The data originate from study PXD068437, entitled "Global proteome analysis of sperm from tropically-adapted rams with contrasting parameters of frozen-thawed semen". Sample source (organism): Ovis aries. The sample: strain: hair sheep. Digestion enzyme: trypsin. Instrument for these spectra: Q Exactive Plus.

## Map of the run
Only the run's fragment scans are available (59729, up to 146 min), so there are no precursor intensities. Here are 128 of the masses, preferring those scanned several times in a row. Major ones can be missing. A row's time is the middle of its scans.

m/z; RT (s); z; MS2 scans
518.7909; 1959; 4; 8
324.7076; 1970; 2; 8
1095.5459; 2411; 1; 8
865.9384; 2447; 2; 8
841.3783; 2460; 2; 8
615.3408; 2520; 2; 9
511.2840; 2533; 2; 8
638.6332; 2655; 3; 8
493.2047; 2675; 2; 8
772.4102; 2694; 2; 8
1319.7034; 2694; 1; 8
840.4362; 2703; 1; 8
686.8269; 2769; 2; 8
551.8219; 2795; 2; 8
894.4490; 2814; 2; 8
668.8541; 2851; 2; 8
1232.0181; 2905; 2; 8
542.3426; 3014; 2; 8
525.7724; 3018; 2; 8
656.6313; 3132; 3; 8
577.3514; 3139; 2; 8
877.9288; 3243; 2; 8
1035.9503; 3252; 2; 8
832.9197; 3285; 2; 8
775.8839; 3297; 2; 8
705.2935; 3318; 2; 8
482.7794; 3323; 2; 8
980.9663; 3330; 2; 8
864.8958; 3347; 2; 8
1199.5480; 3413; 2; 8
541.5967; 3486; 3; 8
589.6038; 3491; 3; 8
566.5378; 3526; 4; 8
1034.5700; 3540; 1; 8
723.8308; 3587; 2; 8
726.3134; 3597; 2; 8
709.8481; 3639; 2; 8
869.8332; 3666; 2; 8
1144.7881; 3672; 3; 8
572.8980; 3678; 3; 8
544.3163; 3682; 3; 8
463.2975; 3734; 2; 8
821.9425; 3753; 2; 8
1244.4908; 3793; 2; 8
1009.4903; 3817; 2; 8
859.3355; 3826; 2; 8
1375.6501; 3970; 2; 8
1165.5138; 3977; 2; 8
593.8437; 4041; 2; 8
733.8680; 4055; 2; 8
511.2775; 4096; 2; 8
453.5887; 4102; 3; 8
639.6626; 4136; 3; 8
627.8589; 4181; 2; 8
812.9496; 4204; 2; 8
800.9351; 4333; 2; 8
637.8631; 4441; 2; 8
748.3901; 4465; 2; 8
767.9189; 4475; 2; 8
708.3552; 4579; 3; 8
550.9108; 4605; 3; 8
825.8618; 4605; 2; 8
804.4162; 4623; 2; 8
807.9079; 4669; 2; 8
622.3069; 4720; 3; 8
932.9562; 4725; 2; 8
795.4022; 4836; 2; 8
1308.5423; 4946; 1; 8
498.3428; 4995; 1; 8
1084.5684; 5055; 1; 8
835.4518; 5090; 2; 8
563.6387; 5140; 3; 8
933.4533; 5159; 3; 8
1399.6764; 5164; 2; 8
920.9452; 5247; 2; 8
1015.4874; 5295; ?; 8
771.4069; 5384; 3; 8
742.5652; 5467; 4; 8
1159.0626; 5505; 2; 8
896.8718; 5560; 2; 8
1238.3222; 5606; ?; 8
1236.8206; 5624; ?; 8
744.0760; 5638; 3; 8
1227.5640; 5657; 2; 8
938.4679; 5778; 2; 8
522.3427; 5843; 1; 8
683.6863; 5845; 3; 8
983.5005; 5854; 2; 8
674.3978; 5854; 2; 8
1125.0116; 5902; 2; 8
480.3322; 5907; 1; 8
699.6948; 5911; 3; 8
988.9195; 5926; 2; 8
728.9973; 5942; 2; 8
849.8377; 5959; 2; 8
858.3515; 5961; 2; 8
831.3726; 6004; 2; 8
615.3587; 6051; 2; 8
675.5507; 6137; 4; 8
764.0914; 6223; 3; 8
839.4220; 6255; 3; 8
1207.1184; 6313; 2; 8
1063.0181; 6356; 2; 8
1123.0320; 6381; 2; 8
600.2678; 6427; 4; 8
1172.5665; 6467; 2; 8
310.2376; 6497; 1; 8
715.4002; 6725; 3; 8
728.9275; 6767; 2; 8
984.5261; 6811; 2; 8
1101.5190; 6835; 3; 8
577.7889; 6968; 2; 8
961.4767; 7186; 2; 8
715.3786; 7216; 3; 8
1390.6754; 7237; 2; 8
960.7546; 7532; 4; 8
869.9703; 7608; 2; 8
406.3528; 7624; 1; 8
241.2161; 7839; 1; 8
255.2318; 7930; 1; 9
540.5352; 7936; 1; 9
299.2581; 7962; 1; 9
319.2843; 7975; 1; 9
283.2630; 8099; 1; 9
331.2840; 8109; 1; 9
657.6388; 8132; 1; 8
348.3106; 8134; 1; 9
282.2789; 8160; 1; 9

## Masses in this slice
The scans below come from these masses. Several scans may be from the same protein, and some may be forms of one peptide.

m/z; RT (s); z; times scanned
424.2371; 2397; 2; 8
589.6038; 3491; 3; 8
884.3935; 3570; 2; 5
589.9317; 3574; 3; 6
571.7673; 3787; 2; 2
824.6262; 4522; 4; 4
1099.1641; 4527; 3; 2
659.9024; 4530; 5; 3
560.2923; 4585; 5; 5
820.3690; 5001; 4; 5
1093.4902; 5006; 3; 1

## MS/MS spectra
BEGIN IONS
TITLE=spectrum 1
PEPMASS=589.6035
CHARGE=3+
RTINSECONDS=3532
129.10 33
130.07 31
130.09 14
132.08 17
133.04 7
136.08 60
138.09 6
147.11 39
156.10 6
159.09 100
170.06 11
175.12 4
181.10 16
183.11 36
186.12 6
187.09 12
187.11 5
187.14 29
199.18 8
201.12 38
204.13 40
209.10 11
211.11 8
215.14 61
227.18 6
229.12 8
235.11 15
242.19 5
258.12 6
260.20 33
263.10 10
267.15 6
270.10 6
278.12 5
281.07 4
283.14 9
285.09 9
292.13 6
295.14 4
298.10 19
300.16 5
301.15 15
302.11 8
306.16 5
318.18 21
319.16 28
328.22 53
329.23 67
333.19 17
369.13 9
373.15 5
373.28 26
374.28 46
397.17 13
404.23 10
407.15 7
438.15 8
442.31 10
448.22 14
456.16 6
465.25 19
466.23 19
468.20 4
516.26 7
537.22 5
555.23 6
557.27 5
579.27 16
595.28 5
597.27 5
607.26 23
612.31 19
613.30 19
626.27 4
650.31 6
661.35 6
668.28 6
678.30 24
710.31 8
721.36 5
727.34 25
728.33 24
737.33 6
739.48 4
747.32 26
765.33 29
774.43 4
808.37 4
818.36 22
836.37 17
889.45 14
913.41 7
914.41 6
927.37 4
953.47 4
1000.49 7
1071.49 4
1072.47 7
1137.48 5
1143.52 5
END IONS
Fragment annotation: y1 +K at 147.11; y2 +G at 204.13; y3 +N at 318.18; y4 +F at 465.25; y5 +F at 612.31; y6 +D at 727.34; y7 +W at 913.41; y9 +SA at 1071.49; b2 +EV at 229.12; y1-H2O at 129.10; y1-NH3 at 130.09; y2-H2O at 186.12; y2-NH3 at 187.11; y3-NH3 at 301.15; y4-NH3 at 448.22; y5-NH3 at 595.28; y6-NH3 at 710.31; b2-H2O at 211.11; b5-H2O at 607.26; b6-H2O at 678.30; b7-H2O at 765.33; b8-H2O at 836.37; b10-H2O at 1137.48; a2 at 201.12; int(C[+57.0215]HA) at 369.13; int(AWD) at 373.15; int(VC[+57.0215]H) at 397.17; int(C[+57.0215]HAS) at 456.16; int(VC[+57.0215]HA) at 468.20; imm. C(cam) at 133.04; imm. W at 159.09
Sequence: EVVC[+57.0215]HASAWDFFNGK, 99%
Protein: Angiotensin-converting enzyme (JEQ12_002624, A0A835ZYJ7)

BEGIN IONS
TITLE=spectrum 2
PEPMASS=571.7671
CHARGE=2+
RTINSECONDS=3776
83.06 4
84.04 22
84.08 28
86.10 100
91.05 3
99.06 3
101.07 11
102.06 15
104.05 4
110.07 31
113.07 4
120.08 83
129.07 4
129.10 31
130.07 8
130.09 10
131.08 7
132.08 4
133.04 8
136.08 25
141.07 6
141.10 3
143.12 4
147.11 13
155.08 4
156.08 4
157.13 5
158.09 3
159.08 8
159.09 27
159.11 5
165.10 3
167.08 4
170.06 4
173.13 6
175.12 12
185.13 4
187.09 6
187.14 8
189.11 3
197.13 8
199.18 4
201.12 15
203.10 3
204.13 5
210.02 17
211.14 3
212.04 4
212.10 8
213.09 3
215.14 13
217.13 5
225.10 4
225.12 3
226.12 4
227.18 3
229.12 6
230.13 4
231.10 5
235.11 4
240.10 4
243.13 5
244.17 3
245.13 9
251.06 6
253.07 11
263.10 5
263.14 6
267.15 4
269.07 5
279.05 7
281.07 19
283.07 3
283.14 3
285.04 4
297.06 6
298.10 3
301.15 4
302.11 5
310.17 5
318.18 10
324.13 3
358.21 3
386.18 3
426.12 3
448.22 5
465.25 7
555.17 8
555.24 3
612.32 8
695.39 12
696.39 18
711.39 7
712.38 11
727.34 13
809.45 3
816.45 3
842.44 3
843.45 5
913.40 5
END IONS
Against scan 1, the neutral mass is about 624.27 Da lighter. Recurring here: scan 1's y1, y2, y3, y4, y5 and y6.
Fragment annotation: y1 +K at 147.11; y2 +G at 204.13; y3 +N at 318.18; y4 +F at 465.25; y5 +F at 612.32; y6 +D at 727.34; b2 +AS at 159.08; y1-H2O at 129.10; y1-NH3 at 130.09; y3-NH3 at 301.15; y4-NH3 at 448.22; b2-H2O at 141.07; b3-H2O at 212.10; a2 at 131.08; imm. K-NH3 at 84.08; imm. F at 120.08; imm. W at 159.09
Sequence: ASAWDFFNGK, 99%
Protein: Angiotensin-converting enzyme (JEQ12_002624, A0A835ZYJ7)

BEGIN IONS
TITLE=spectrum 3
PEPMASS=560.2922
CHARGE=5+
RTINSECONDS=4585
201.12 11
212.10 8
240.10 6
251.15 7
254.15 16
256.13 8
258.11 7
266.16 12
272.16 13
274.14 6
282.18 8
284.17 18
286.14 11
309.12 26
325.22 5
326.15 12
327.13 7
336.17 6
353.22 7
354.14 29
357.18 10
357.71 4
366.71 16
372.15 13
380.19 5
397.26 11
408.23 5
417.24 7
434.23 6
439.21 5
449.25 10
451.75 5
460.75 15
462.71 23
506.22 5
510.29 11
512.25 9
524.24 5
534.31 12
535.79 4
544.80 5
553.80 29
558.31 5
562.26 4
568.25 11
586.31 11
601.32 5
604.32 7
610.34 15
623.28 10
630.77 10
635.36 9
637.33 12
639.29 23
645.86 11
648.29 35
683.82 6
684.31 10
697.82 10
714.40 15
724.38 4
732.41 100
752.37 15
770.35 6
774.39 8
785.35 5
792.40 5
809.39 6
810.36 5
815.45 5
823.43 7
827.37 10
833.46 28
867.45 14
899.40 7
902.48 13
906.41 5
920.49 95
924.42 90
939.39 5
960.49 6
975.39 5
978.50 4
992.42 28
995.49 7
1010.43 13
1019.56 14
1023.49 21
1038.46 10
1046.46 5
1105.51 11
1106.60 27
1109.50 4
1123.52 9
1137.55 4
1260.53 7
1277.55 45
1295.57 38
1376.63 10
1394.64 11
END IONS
Fragment annotation: y2 +HK at 284.17; y3 +L at 397.26; y4 +H at 534.31; y5 +T at 635.36; y6 +P at 732.41; y6++ at 366.71; y7 +T at 833.46; y7++ at 417.24; y8 +S at 920.49; y8++ at 460.75; y9 +V at 1019.56; y9++ at 510.29; y10 +S at 1106.60; y10++ at 553.80; y11++ +L at 610.34; y12++ +A at 645.86; b3 +EGA at 258.11; b4 +N at 372.15; b8 at 810.36; b9 +E at 939.39; b10 +A at 1010.43; b11 +I at 1123.52; b11++ at 562.26; b13 +GD at 1295.57; b13++ at 648.29; b14 +V at 1394.64; b14++ at 697.82; y2-H2O at 266.16; y6-H2O at 714.40; y6-H2O++ at 357.71; y7-H2O at 815.45; y7-H2O++ at 408.23; y8-H2O at 902.48; y8-H2O++ at 451.75; y10-H2O++ at 544.80; b3-H2O at 240.10; b4-H2O at 354.14; b10-H2O at 992.42; b11-H2O at 1105.51; b13-H2O at 1277.55; b13-H2O++ at 639.29; b14-H2O at 1376.63; int(LS) at 201.12; int(NP) at 212.10; int(HL) at 251.15; int(ALS-H2O) at 254.15; int(SVS-H2O) at 256.13; int(ALS) at 272.16; int(SVS) at 274.14; int(IGD) at 286.14; int(PTH) at 336.17; int(AIGD) at 357.18; int(PGFH) at 439.21; int(PTHL) at 449.25; int(PTHLH) at 586.31
Sequence: EGANPGFHEAIGDVLALSVSTPTHLHK, 99%
Protein: Angiotensin-converting enzyme (JEQ12_002624, A0A835ZYJ7)

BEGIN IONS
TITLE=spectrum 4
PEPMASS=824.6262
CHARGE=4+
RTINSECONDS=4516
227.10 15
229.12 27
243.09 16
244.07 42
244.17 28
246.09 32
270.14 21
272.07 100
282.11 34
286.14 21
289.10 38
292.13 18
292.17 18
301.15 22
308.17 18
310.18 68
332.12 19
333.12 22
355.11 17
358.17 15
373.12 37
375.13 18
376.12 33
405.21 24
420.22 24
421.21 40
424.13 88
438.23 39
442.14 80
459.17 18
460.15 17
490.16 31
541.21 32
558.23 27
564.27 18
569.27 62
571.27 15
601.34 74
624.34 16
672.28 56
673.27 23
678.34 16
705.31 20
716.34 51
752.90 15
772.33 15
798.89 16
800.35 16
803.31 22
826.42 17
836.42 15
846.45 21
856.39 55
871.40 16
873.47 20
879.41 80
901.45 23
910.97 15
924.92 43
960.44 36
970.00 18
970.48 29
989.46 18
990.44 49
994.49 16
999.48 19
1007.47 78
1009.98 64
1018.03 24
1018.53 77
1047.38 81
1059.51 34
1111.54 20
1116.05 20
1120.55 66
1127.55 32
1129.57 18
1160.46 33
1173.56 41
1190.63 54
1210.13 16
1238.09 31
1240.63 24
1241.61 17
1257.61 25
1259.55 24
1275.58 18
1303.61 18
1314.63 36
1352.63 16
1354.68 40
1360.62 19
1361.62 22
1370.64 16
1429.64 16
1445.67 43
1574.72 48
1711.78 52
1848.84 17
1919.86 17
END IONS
Fragment annotation: y2 +YK at 310.18; y3 +Q at 438.23; y4 +M at 569.27; y5 +F at 716.34; y6 +Y at 879.41; y7 +Q at 1007.47; y8 +I at 1120.55; y9 +H at 1257.61; y10 +G at 1314.63; y11 +M at 1445.67; y12 +E at 1574.72; y13 +H at 1711.78; y13++ at 856.39; y13+++ at 571.27; y14 +H at 1848.84; y14++ at 924.92; y15 +A at 1919.86; y15++ at 960.44; y16++ +V at 1009.98; y17++ +V at 1059.51; y18++ +L at 1116.05; y19++ +D at 1173.56; y20++ +E at 1238.09; y21++ +M at 1303.61; y22++ +N at 1360.62; b2 +QC[+57.0215] at 289.10; b24++ at 1429.64; y2-H2O at 292.17; y3-H2O at 420.22; y3-NH3 at 421.21; y7-NH3 at 990.44; b2-NH3 at 272.07; b3-NH3 at 373.12; b4-H2O at 459.17; b4-NH3 at 460.15; b5-H2O at 558.23; b6-H2O at 672.28; b6-NH3 at 673.27; b7-H2O at 803.31; b9-H2O at 1047.38; b10-H2O at 1160.46; b11-H2O at 1259.55; int(DL) at 229.12; int(NM) at 246.09; int(QY) at 292.13; int(SVN) at 301.15; int(VAH) at 308.17; int(NME) at 375.13; int(MED) at 376.12; int(IQY) at 405.21; int(NMED) at 490.16
Sequence: QC[+57.0215]TSVNMEDLVVAHHEMGHIQYFMQYK, 99%
Protein: Angiotensin-converting enzyme (JEQ12_002624, A0A835ZYJ7)

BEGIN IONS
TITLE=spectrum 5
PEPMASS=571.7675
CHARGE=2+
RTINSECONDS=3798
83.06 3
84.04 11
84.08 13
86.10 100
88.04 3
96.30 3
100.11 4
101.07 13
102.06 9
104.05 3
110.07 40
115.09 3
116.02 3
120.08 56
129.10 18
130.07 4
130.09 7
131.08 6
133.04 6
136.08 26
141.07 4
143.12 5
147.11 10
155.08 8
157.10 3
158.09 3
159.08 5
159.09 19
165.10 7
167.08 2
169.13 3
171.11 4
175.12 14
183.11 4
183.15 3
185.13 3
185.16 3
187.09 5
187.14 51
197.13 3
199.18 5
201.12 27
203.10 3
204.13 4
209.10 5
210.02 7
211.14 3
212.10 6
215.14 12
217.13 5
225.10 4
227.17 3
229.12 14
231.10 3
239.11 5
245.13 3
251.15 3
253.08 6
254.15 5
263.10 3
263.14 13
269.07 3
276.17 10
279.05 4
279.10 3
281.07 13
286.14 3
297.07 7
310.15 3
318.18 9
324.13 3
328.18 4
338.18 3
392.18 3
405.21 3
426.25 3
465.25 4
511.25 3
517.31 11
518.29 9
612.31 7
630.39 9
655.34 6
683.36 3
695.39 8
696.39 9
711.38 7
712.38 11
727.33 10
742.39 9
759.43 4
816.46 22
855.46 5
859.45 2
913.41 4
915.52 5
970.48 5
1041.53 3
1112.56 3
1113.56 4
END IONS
Same precursor as scan 2 and at about the same time. Recurring here: scan 2's b2, y1, y2, y3, y4, y5 and y6.
Fragment annotation: y1 +K at 147.11; y2 +G at 204.13; y3 +N at 318.18; y4 +F at 465.25; y5 +F at 612.31; y6 +D at 727.33; y7 +W at 913.41; b2 +AS at 159.08; y1-H2O at 129.10; y1-NH3 at 130.09; b2-H2O at 141.07; b3-H2O at 212.10; a2 at 131.08; imm. K-NH3 at 84.08; imm. D at 88.04; imm. F at 120.08; imm. W at 159.09
Sequence: ASAWDFFNGK, 98%
Protein: Angiotensin-converting enzyme (JEQ12_002624, A0A835ZYJ7)

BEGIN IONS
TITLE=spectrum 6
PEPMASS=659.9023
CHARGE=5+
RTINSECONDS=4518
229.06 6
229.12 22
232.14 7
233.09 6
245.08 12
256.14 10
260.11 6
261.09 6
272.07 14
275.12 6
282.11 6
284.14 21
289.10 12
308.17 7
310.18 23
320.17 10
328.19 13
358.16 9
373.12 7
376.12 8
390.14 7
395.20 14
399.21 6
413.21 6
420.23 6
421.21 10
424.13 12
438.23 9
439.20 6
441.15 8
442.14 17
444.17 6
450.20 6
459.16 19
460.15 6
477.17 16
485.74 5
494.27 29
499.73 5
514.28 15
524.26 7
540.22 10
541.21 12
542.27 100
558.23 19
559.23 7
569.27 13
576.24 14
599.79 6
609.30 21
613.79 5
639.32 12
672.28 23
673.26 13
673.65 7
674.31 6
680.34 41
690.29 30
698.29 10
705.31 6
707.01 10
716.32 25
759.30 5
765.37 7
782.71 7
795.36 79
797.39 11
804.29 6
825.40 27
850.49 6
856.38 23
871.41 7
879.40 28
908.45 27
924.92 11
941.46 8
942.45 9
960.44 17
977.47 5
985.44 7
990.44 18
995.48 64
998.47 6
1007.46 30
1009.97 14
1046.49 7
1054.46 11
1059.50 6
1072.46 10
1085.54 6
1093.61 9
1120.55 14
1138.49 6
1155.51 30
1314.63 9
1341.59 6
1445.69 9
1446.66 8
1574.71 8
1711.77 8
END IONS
The same neutral mass as scan 4, at another charge and at about the same time. Shared peaks include scan 4's y11, y12, y13, y13++, y14++, y15++, y16++ and y17++.
Fragment annotation: y2 +YK at 310.18; y3 +Q at 438.23; y4 +M at 569.27; y6 +YF at 879.40; y7 +Q at 1007.46; y8 +I at 1120.55; y10 +GH at 1314.63; y11 +M at 1445.69; y12 +E at 1574.71; y13 +H at 1711.77; y13++ at 856.38; y14++ +H at 924.92; y15++ +A at 960.44; y16++ +V at 1009.97; y16+++ at 673.65; y17++ +V at 1059.50; y19+++ +DL at 782.71; b2 +QC[+57.0215] at 289.10; b3 +T at 390.14; b4 +S at 477.17; b5 +V at 576.24; b6 +N at 690.29; y3-H2O at 420.23; y3-NH3 at 421.21; y7-NH3 at 990.44; b2-NH3 at 272.07; b3-NH3 at 373.12; b4-H2O at 459.16; b4-NH3 at 460.15; b5-H2O at 558.23; b6-H2O at 672.28; b6-NH3 at 673.26; b7-NH3 at 804.29; int(VAH) at 308.17; int(DLV) at 328.19; int(EDL) at 358.16; int(MED) at 376.12; int(QYF) at 439.20; int(HIQY) at 542.27
Sequence: QC[+57.0215]TSVNMEDLVVAHHEMGHIQYFMQYK, 99%
Protein: Angiotensin-converting enzyme (JEQ12_002624, A0A835ZYJ7)

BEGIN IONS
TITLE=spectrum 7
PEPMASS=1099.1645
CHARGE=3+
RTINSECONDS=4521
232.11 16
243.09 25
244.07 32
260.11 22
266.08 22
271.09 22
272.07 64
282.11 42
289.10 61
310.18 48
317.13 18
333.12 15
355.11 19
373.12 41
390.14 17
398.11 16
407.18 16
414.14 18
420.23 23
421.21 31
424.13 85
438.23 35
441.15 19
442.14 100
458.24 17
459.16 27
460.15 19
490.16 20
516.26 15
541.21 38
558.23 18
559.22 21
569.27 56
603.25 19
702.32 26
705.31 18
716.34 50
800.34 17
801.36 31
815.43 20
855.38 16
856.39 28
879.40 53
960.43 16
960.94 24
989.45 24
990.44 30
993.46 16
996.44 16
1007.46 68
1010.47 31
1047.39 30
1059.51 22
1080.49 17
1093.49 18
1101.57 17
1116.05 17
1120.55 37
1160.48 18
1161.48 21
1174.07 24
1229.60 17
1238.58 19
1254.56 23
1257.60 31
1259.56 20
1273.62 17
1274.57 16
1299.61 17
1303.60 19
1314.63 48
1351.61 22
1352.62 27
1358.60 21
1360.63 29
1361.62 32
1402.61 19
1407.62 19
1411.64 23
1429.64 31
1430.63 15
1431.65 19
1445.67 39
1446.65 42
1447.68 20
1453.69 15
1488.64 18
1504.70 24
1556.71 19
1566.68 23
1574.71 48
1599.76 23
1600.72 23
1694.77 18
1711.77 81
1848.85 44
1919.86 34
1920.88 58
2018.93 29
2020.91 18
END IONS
The same neutral mass as scan 6, at another charge and at about the same time. Recurring here: scan 6's y8, y10, y11, y12, y13, y13++, y15++ and y17++.
Fragment annotation: y2 +YK at 310.18; y3 +Q at 438.23; y4 +M at 569.27; y5 +F at 716.34; y6 +Y at 879.40; y7 +Q at 1007.46; y8 +I at 1120.55; y9 +H at 1257.60; y10 +G at 1314.63; y11 +M at 1445.67; y12 +E at 1574.71; y13 +H at 1711.77; y13++ at 856.39; y15 +AH at 1919.86; y15++ at 960.43; y16 +V at 2018.93; y17++ +V at 1059.51; y18++ +L at 1116.05; y21++ +MED at 1303.60; y22++ +N at 1360.63; y24++ +SV at 1453.69; b2 +QC[+57.0215] at 289.10; b3 +T at 390.14; b24++ at 1429.64; y3-H2O at 420.23; y3-NH3 at 421.21; y7-NH3 at 990.44; y12-H2O at 1556.71; y22-H2O++ at 1351.61; b2-H2O at 271.09; b2-NH3 at 272.07; b3-NH3 at 373.12; b4-H2O at 459.16; b4-NH3 at 460.15; b5-H2O at 558.23; b5-NH3 at 559.22; b9-H2O at 1047.39; b10-H2O at 1160.48; b12-H2O at 1358.60; b13-NH3 at 1430.63; parent-NH3+++ at 1093.49; int(MQ-CO) at 232.11; int(MQ) at 260.11; int(FMQ) at 407.18; int(NMED) at 490.16; y15++ M+1 at 960.94; b10-H2O M+1 at 1161.48; y15 M+1 at 1920.88
Sequence: QC[+57.0215]TSVNMEDLVVAHHEMGHIQYFMQYK, 99%
Protein: Angiotensin-converting enzyme (JEQ12_002624, A0A835ZYJ7)

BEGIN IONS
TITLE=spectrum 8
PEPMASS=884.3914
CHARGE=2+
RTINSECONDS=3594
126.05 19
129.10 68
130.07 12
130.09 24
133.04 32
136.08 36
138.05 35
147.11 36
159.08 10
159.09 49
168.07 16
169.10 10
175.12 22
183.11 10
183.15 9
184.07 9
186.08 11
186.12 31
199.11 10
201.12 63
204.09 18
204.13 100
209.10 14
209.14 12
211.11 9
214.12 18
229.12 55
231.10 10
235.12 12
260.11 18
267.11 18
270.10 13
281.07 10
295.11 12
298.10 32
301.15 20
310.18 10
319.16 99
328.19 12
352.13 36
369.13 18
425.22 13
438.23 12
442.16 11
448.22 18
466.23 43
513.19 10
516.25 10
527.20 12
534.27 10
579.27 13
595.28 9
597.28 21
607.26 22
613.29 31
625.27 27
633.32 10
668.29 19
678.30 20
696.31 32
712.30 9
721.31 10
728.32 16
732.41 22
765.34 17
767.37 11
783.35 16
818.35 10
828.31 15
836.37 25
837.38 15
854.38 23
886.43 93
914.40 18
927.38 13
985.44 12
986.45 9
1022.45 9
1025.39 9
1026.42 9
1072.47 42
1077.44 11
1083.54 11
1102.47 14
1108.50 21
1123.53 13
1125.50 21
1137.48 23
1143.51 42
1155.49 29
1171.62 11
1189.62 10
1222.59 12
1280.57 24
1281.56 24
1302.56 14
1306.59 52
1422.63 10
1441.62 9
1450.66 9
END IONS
Relative to scan 1, the neutral mass is about 0.98 Da heavier. The peaks in common include scan 1's b2, y1 and y2. Moved by the same mass: scan 1's y3 to 319.16, y4 to 466.23, y5 to 613.29, y6 to 728.32, y7 to 914.40.
Fragment annotation: y1 +K at 147.11; y2 +G at 204.13; y3 +N[+0.9840] at 319.16; y4 +F at 466.23; y5 +F at 613.29; y6 +D at 728.32; y7 +W at 914.40; y8 +A at 985.44; y9 +S at 1072.47; y10 +A at 1143.51; y11 +H at 1280.57; b2 +EV at 229.12; b3 +V at 328.19; b5 +C[+57.0215]H at 625.27; b6 +A at 696.31; b7 +S at 783.35; b8 +A at 854.38; b10 +WD at 1155.49; b11 +F at 1302.56; y1-H2O at 129.10; y1-NH3 at 130.09; y2-H2O at 186.12; y3-H2O at 301.15; y4-H2O at 448.22; y10-H2O at 1125.50; y12-NH3++ at 712.30; b2-H2O at 211.11; b3-H2O at 310.18; b5-H2O at 607.26; b6-H2O at 678.30; b7-H2O at 765.34; b8-H2O at 836.37; b9-H2O at 1022.45; b10-H2O at 1137.48; a2 at 201.12; a5 at 597.28; int(HA) at 209.10; int(VC[+57.0215]) at 260.11; int(C[+57.0215]H-CO) at 270.10; int(C[+57.0215]H) at 298.10; int(C[+57.0215]HA) at 369.13; imm. C(cam) at 133.04; imm. W at 159.09
Sequence: EVVC[+57.0215]HASAWDFFN[+0.9840]GK, 99%
Protein: Angiotensin-converting enzyme (JEQ12_002624, A0A835ZYJ7)

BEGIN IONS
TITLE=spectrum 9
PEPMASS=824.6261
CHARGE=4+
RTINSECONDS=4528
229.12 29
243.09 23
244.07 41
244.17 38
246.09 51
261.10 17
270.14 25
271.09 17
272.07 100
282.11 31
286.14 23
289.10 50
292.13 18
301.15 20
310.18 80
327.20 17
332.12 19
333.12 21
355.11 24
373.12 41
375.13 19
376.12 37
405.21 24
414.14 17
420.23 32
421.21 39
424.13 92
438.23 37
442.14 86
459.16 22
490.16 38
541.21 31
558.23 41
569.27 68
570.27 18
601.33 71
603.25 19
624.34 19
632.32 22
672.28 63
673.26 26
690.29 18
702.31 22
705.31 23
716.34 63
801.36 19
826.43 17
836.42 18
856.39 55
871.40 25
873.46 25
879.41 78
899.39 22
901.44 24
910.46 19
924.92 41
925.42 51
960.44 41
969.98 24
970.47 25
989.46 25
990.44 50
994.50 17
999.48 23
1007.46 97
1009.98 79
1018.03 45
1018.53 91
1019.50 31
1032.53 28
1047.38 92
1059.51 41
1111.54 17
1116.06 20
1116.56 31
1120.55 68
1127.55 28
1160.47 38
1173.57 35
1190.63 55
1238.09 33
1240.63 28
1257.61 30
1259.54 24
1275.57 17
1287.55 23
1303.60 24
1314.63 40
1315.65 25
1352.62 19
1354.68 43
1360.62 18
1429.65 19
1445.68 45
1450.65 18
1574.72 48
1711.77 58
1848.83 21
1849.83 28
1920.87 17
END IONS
The same neutral mass as scan 6, in a different charge state and at about the same time. The peaks in common include scan 6's y11, y12, y13, y13++, y14++, y15++, y16++ and y17++.
Fragment annotation: y2 +YK at 310.18; y3 +Q at 438.23; y4 +M at 569.27; y5 +F at 716.34; y6 +Y at 879.41; y7 +Q at 1007.46; y8 +I at 1120.55; y9 +H at 1257.61; y10 +G at 1314.63; y11 +M at 1445.68; y12 +E at 1574.72; y13 +H at 1711.77; y13++ at 856.39; y14 +H at 1848.83; y14++ at 924.92; y15++ +A at 960.44; y16++ +V at 1009.98; y17++ +V at 1059.51; y18++ +L at 1116.06; y19++ +D at 1173.57; y20++ +E at 1238.09; y21++ +M at 1303.60; y22++ +N at 1360.62; b2 +QC[+57.0215] at 289.10; b6 at 690.29; y3-H2O at 420.23; y3-NH3 at 421.21; y7-NH3 at 990.44; b2-H2O at 271.09; b2-NH3 at 272.07; b3-NH3 at 373.12; b4-H2O at 459.16; b5-H2O at 558.23; b6-H2O at 672.28; b6-NH3 at 673.26; b9-H2O at 1047.38; b10-H2O at 1160.47; b11-H2O at 1259.54; int(DL) at 229.12; int(NM) at 246.09; int(QY) at 292.13; int(SVN) at 301.15; int(NME) at 375.13; int(MED) at 376.12; int(IQY) at 405.21; int(NMED) at 490.16; y14++ M+1 at 925.42; y18++ M+1 at 1116.56; y14 M+1 at 1849.83
Sequence: QC[+57.0215]TSVNMEDLVVAHHEMGHIQYFMQYK, 99%
Protein: Angiotensin-converting enzyme (JEQ12_002624, A0A835ZYJ7)

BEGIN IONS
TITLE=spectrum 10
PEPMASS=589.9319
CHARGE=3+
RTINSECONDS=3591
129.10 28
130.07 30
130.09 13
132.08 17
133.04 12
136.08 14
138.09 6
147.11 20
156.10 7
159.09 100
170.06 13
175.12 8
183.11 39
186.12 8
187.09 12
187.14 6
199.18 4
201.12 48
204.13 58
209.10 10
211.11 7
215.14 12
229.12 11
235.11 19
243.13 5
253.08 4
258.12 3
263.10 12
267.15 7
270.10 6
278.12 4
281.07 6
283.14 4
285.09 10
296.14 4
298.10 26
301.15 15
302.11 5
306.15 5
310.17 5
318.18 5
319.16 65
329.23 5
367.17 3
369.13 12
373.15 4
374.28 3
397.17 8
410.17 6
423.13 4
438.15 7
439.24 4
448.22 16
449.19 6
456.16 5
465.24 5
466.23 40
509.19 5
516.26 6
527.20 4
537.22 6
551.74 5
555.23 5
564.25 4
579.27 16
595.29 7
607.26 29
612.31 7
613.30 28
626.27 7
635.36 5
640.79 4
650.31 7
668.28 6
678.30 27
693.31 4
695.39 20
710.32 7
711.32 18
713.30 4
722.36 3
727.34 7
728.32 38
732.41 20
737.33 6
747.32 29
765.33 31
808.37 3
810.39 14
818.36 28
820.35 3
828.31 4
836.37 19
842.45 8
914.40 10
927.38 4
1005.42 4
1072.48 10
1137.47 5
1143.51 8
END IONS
The same neutral mass as scan 8, in a different charge state and at about the same time. Shared peaks include that scan's y2, y3, y4, y5, y6, y7, y9 and y10.
Fragment annotation: y1 +K at 147.11; y2 +G at 204.13; y3 +N[+0.9840] at 319.16; y4 +F at 466.23; y5 +F at 613.30; y6 +D at 728.32; y7 +W at 914.40; y9 +SA at 1072.48; y10 +A at 1143.51; y11++ +H at 640.79; b2 +EV at 229.12; y1-H2O at 129.10; y1-NH3 at 130.09; y2-H2O at 186.12; y3-H2O at 301.15; y4-H2O at 448.22; y6-H2O at 710.32; y7-NH3++ at 449.19; b2-H2O at 211.11; b3-H2O at 310.17; b5-H2O at 607.26; b6-H2O at 678.30; b7-H2O at 765.33; b8-H2O at 836.37; b10-H2O at 1137.47; a2 at 201.12; int(HA) at 209.10; int(DF-CO) at 235.11; int(AW) at 258.12; int(DF) at 263.10; int(C[+57.0215]H-CO) at 270.10; int(HAS-H2O) at 278.12; int(HAS) at 296.14; int(C[+57.0215]H) at 298.10; int(WD) at 302.11; int(HASA) at 367.17; int(C[+57.0215]HA) at 369.13; int(AWD) at 373.15; int(DFF) at 410.17; int(C[+57.0215]HAS) at 456.16; imm. C(cam) at 133.04; imm. W at 159.09
Sequence: EVVC[+57.0215]HASAWDFFN[+0.9840]GK, 98%
Protein: Angiotensin-converting enzyme (JEQ12_002624, A0A835ZYJ7)

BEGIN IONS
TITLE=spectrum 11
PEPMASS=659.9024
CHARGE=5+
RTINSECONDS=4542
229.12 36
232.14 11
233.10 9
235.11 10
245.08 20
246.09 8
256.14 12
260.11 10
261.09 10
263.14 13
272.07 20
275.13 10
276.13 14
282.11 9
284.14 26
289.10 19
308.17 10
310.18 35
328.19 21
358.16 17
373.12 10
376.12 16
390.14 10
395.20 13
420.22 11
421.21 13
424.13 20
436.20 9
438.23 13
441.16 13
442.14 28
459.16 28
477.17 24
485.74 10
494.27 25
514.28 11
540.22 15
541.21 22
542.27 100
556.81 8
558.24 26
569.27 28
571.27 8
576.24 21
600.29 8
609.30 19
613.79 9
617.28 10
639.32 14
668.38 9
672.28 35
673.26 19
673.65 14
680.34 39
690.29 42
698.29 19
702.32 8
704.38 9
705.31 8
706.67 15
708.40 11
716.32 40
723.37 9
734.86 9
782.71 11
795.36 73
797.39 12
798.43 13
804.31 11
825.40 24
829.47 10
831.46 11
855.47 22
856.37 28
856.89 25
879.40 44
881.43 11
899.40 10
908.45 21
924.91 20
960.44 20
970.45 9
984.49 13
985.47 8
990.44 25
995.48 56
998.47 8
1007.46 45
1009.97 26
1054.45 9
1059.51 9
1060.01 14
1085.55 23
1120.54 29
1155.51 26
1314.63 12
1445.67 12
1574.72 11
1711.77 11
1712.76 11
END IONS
Same neutral mass as scan 4, in a different charge state and at about the same time. The peaks in common include that scan's y11, y12, y13, y13+++, y14++, y15++, y16++ and y17++.
Fragment annotation: y2 +YK at 310.18; y3 +Q at 438.23; y4 +M at 569.27; y6 +YF at 879.40; y7 +Q at 1007.46; y8 +I at 1120.54; y10 +GH at 1314.63; y11 +M at 1445.67; y12 +E at 1574.72; y13 +H at 1711.77; y13+++ at 571.27; y14++ +H at 924.91; y15++ +A at 960.44; y16++ +V at 1009.97; y16+++ at 673.65; y17++ +V at 1059.51; y17+++ at 706.67; y19+++ +DL at 782.71; b2 +QC[+57.0215] at 289.10; b3 +T at 390.14; b4 +S at 477.17; b5 +V at 576.24; b6 +N at 690.29; y3-H2O at 420.22; y3-NH3 at 421.21; y7-NH3 at 990.44; b2-NH3 at 272.07; b3-NH3 at 373.12; b4-H2O at 459.16; b5-H2O at 558.24; b6-H2O at 672.28; b6-NH3 at 673.26; b7-NH3 at 804.31; int(VAH) at 308.17; int(DLV) at 328.19; int(EDL) at 358.16; int(MED) at 376.12; int(HIQY) at 542.27; y17++ M+1 at 1060.01
Sequence: QC[+57.0215]TSVNMEDLVVAHHEMGHIQYFMQYK, 99%
Protein: Angiotensin-converting enzyme (JEQ12_002624, A0A835ZYJ7)

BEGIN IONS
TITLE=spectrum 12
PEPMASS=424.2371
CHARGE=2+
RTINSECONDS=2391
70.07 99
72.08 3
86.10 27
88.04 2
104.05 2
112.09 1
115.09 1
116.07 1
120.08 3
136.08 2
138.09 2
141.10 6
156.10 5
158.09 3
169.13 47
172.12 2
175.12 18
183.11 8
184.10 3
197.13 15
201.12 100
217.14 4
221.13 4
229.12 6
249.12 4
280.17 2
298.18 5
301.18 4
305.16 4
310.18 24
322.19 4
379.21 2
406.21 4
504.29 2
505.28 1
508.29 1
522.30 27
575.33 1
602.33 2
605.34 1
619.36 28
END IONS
Fragment annotation: y1 +R at 175.12; y2 +F at 322.19; y4 +VT at 522.30; y5 +P at 619.36; y5++ at 310.18; b2 +DL at 229.12; y1-NH3 at 158.09; y2-NH3 at 305.16; y3-NH3 at 406.21; y4-H2O at 504.29; y4-NH3 at 505.28; y5-NH3 at 602.33; y5-H2O++ at 301.18; a1 at 88.04; a2 at 201.12; a3 at 298.18; int(PV-CO) at 169.13; int(PV) at 197.13; int(TF-CO) at 221.13; int(TF) at 249.12; imm. P at 70.07; imm. V at 72.08; imm. L/I at 86.10; imm. R-NH3 at 112.09; imm. F at 120.08
Sequence: DLPVTFR, 95%
Protein: Angiotensin-converting enzyme (JEQ12_002624, A0A835ZYJ7)

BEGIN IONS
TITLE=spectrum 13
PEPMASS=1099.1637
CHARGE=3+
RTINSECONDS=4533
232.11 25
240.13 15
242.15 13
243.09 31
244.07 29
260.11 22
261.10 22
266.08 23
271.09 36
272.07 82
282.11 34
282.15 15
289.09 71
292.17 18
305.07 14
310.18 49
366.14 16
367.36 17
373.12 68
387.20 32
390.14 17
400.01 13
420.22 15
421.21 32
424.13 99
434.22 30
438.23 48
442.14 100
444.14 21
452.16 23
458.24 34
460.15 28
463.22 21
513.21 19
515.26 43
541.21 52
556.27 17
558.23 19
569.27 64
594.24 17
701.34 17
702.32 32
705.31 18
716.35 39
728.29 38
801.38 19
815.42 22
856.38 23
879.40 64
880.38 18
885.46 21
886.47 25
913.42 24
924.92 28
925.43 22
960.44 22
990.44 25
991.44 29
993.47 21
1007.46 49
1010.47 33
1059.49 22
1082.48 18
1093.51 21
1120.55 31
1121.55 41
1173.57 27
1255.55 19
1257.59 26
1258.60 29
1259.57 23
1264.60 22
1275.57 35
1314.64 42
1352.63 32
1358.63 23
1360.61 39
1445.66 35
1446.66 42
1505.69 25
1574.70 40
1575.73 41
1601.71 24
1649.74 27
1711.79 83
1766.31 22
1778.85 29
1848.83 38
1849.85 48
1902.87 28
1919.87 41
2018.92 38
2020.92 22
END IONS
The same precursor as scan 7 and at about the same time. The peaks in common include scan 7's y12, y13, y13++, y15, y15++, y16, y17++ and y22++.
Fragment annotation: y2 +YK at 310.18; y3 +Q at 438.23; y4 +M at 569.27; y5 +F at 716.35; y6 +Y at 879.40; y7 +Q at 1007.46; y8 +I at 1120.55; y9 +H at 1257.59; y10 +G at 1314.64; y11 +M at 1445.66; y12 +E at 1574.70; y13 +H at 1711.79; y13++ at 856.38; y14 +H at 1848.83; y14++ at 924.92; y15 +A at 1919.87; y15++ at 960.44; y16 +V at 2018.92; y17++ +V at 1059.49; y19++ +DL at 1173.57; y22++ +NME at 1360.61; b2 +QC[+57.0215] at 289.09; b3 +T at 390.14; b17++ at 991.44; y2-H2O at 292.17; y3-H2O at 420.22; y3-NH3 at 421.21; y7-NH3 at 990.44; y15-NH3 at 1902.87; y26-NH3++ at 1575.73; b2-H2O at 271.09; b2-NH3 at 272.07; b3-NH3 at 373.12; b4-NH3 at 460.15; b5-H2O at 558.23; b12-H2O at 1358.63; a2 at 261.10; parent-NH3+++ at 1093.51; int(MQ-CO) at 232.11; int(IQ) at 242.15; int(MQ) at 260.11; y8 M+1 at 1121.55; y9 M+1 at 1258.60; y11 M+1 at 1446.66; y14 M+1 at 1849.85
Sequence: QC[+57.0215]TSVNMEDLVVAHHEMGHIQYFMQYK, 99%
Protein: Angiotensin-converting enzyme (JEQ12_002624, A0A835ZYJ7)

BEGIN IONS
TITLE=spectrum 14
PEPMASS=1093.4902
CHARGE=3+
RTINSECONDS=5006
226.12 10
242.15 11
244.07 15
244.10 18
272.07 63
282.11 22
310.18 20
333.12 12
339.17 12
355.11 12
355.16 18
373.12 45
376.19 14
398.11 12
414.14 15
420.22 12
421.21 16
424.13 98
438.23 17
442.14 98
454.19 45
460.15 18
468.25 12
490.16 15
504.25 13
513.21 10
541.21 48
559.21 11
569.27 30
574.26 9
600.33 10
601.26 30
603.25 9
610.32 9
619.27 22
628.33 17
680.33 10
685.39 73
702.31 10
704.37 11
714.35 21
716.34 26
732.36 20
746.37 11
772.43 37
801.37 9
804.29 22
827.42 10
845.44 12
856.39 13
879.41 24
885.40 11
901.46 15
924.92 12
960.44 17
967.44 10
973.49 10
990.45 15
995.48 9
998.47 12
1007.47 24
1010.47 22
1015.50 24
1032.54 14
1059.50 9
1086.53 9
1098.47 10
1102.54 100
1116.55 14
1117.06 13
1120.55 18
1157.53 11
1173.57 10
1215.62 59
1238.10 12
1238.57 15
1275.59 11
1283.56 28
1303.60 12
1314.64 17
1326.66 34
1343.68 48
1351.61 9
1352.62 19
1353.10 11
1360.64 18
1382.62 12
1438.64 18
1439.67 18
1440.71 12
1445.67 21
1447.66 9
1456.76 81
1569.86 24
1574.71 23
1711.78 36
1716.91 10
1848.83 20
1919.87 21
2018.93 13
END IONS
Compared with scan 13, the neutral mass is about 17.02 Da lighter. Shared peaks include scan 13's y14, y14++, y15, y15++, y16, y17++, y19++ and y22++. Shifted by that mass: scan 13's b2 to 272.07, b3 to 373.12.
Fragment annotation: y2 +YK at 310.18; y3 +Q at 438.23; y4 +M at 569.27; y5 +F at 716.34; y6 +Y at 879.41; y7 +Q at 1007.47; y8 +I at 1120.55; y10 +GH at 1314.64; y11 +M at 1445.67; y12 +E at 1574.71; y13 +H at 1711.78; y13++ at 856.39; y14 +H at 1848.83; y14++ at 924.92; y15 +A at 1919.87; y15++ at 960.44; y16 +V at 2018.93; y17++ +V at 1059.50; y19++ +DL at 1173.57; y20++ +E at 1238.10; y21++ +M at 1303.60; y22++ +N at 1360.64; b2 +[-17.0265]-QC[+57.0215] at 272.07; b3 +T at 373.12; b4 +S at 460.15; b5 +V at 559.21; b7 +NM at 804.29; y3-H2O at 420.22; y3-NH3 at 421.21; y7-NH3 at 990.45; y22-H2O++ at 1351.61; b3-H2O at 355.11; b4-H2O at 442.14; b5-H2O at 541.21; a2 at 244.07; int(NMED) at 490.16
Sequence: [-17.0265]-QC[+57.0215]TSVNMEDLVVAHHEMGHIQYFMQYK, 99%
Protein: Angiotensin-converting enzyme (JEQ12_002624, A0A835ZYJ7)

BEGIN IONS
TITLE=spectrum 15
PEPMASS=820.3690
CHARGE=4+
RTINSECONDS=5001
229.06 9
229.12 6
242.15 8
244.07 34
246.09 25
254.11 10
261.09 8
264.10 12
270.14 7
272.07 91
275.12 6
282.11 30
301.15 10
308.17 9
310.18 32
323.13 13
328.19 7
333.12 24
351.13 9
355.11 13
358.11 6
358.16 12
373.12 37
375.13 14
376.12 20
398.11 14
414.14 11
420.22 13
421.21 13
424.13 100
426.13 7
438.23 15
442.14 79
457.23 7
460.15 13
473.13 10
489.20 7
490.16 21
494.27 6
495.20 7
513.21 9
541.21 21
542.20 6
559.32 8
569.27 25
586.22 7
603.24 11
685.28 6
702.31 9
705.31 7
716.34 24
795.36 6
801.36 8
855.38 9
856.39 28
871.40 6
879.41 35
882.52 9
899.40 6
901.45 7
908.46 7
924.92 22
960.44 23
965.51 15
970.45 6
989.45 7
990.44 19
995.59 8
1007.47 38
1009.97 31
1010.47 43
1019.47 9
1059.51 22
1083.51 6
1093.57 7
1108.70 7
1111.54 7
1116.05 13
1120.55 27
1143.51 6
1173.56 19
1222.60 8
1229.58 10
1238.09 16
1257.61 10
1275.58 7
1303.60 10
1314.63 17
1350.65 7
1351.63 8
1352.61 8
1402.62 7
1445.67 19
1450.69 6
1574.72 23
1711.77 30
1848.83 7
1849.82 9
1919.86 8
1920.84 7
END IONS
Same neutral mass as scan 14, in a different charge state and at about the same time. The peaks in common include scan 14's y14, y14++, y15, y15++, y17++, y19++, y20++ and y21++.
Fragment annotation: y2 +YK at 310.18; y3 +Q at 438.23; y4 +M at 569.27; y5 +F at 716.34; y6 +Y at 879.41; y7 +Q at 1007.47; y8 +I at 1120.55; y9 +H at 1257.61; y10 +G at 1314.63; y11 +M at 1445.67; y12 +E at 1574.72; y13 +H at 1711.77; y13++ at 856.39; y14 +H at 1848.83; y14++ at 924.92; y15 +A at 1919.86; y15++ at 960.44; y16++ +V at 1009.97; y17++ +V at 1059.51; y18++ +L at 1116.05; y19++ +D at 1173.56; y20++ +E at 1238.09; y21++ +M at 1303.60; b2 +[-17.0265]-QC[+57.0215] at 272.07; b3 +T at 373.12; b4 +S at 460.15; b25+++ at 990.44; y3-H2O at 420.22; y3-NH3 at 421.21; y20-NH3++ at 1229.58; y22-H2O++ at 1351.63; b3-H2O at 355.11; b4-H2O at 442.14; b5-H2O at 541.21; a2 at 244.07; int(DL) at 229.12; int(IQ) at 242.15; int(NM) at 246.09; int(ME) at 261.09; int(HH) at 275.12; int(SVN) at 301.15; int(VAH) at 308.17; int(DLV) at 328.19; int(MED-H2O) at 358.11; int(EDL) at 358.16; int(NME) at 375.13; int(MED) at 376.12; int(EDLV) at 457.23; int(MEDL) at 489.20; int(NMED) at 490.16; y16++ M+1 at 1010.47; y14 M+1 at 1849.82
Sequence: [-17.0265]-QC[+57.0215]TSVNMEDLVVAHHEMGHIQYFMQYK, 99%
Protein: Angiotensin-converting enzyme (JEQ12_002624, A0A835ZYJ7)

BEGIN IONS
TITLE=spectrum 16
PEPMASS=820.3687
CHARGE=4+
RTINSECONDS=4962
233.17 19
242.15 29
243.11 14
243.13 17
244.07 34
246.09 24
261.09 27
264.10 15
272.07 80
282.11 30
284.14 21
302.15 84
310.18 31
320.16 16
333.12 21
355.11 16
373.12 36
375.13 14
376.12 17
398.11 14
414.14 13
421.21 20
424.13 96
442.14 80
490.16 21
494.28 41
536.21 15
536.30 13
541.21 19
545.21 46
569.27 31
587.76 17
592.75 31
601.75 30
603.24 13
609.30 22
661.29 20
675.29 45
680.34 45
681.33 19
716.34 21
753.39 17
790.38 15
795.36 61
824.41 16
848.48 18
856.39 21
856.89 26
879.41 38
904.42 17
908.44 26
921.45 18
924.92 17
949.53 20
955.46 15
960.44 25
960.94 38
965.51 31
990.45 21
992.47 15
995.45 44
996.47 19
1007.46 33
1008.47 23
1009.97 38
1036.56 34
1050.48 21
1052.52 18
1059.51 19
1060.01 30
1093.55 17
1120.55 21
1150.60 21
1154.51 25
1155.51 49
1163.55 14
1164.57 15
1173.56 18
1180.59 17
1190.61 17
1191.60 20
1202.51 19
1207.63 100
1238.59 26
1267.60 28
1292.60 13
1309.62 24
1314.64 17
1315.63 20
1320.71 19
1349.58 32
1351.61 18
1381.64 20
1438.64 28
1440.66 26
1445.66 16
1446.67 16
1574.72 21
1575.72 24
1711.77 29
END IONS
Same precursor as scan 15. Recurring here: that scan's y12, y13, y13++, y14++, y15++, y16++, y17++ and y19++.
Fragment annotation: y2 +YK at 310.18; y4 +MQ at 569.27; y5 +F at 716.34; y6 +Y at 879.41; y7 +Q at 1007.46; y8 +I at 1120.55; y10 +GH at 1314.64; y11 +M at 1445.66; y12 +E at 1574.72; y13 +H at 1711.77; y13++ at 856.39; y14++ +H at 924.92; y15++ +A at 960.44; y16++ +V at 1009.97; y17++ +V at 1059.51; y19++ +DL at 1173.56; b2 +[-17.0265]-QC[+57.0215] at 272.07; b3 +T at 373.12; b25+++ at 990.45; y3-NH3 at 421.21; y17-H2O++ at 1050.48; y19-H2O++ at 1164.57; y22-H2O++ at 1351.61; y26-NH3++ at 1575.72; b3-H2O at 355.11; b4-H2O at 442.14; b5-H2O at 541.21; a2 at 244.07; int(NME) at 375.13; int(MED) at 376.12; int(NMED) at 490.16; y13++ M+1 at 856.89; y15++ M+1 at 960.94; y17++ M+1 at 1060.01; y11 M+1 at 1446.67
Sequence: [-17.0265]-QC[+57.0215]TSVNMEDLVVAHHEMGHIQYFMQYK, 99%
Protein: Angiotensin-converting enzyme (JEQ12_002624, A0A835ZYJ7)
Probable co-eluting peptide: SLMEQDIAHELNQL [z=2] - y6 at 753.39; b10 at 1154.51; b11 at 1267.60; b12 at 1381.64

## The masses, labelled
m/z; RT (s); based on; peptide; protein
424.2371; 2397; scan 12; DLPVTFR; Angiotensin-converting enzyme (A0A835ZYJ7)
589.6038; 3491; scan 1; EVVC[+57.0215]HASAWDFFNGK; Angiotensin-converting enzyme (A0A835ZYJ7)
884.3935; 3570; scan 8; EVVC[+57.0215]HASAWDFFN[+0.9840]GK; Angiotensin-converting enzyme (A0A835ZYJ7)
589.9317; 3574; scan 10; EVVC[+57.0215]HASAWDFFN[+0.9840]GK; Angiotensin-converting enzyme (A0A835ZYJ7)
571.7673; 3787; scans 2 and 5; ASAWDFFNGK; Angiotensin-converting enzyme (A0A835ZYJ7)
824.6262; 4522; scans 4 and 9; QC[+57.0215]TSVNMEDLVVAHHEMGHIQYFMQYK; Angiotensin-converting enzyme (A0A835ZYJ7)
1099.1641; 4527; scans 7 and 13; QC[+57.0215]TSVNMEDLVVAHHEMGHIQYFMQYK; Angiotensin-converting enzyme (A0A835ZYJ7)
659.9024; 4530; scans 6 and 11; QC[+57.0215]TSVNMEDLVVAHHEMGHIQYFMQYK; Angiotensin-converting enzyme (A0A835ZYJ7)
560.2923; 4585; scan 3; EGANPGFHEAIGDVLALSVSTPTHLHK; Angiotensin-converting enzyme (A0A835ZYJ7)
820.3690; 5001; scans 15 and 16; [-17.0265]-QC[+57.0215]TSVNMEDLVVAHHEMGHIQYFMQYK; Angiotensin-converting enzyme (A0A835ZYJ7)
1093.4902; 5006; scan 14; [-17.0265]-QC[+57.0215]TSVNMEDLVVAHHEMGHIQYFMQYK; Angiotensin-converting enzyme (A0A835ZYJ7)

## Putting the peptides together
- Scans 1, 2, 3, 4, 5, 6, 7, 8, 9, 10, 11, 12, 13, 14, 15 and 16: 5 peptides of Angiotensin-converting enzyme (JEQ12_002624, A0A835ZYJ7). These scans cover residues 969-983 and 989-1049 of its 1321 residues.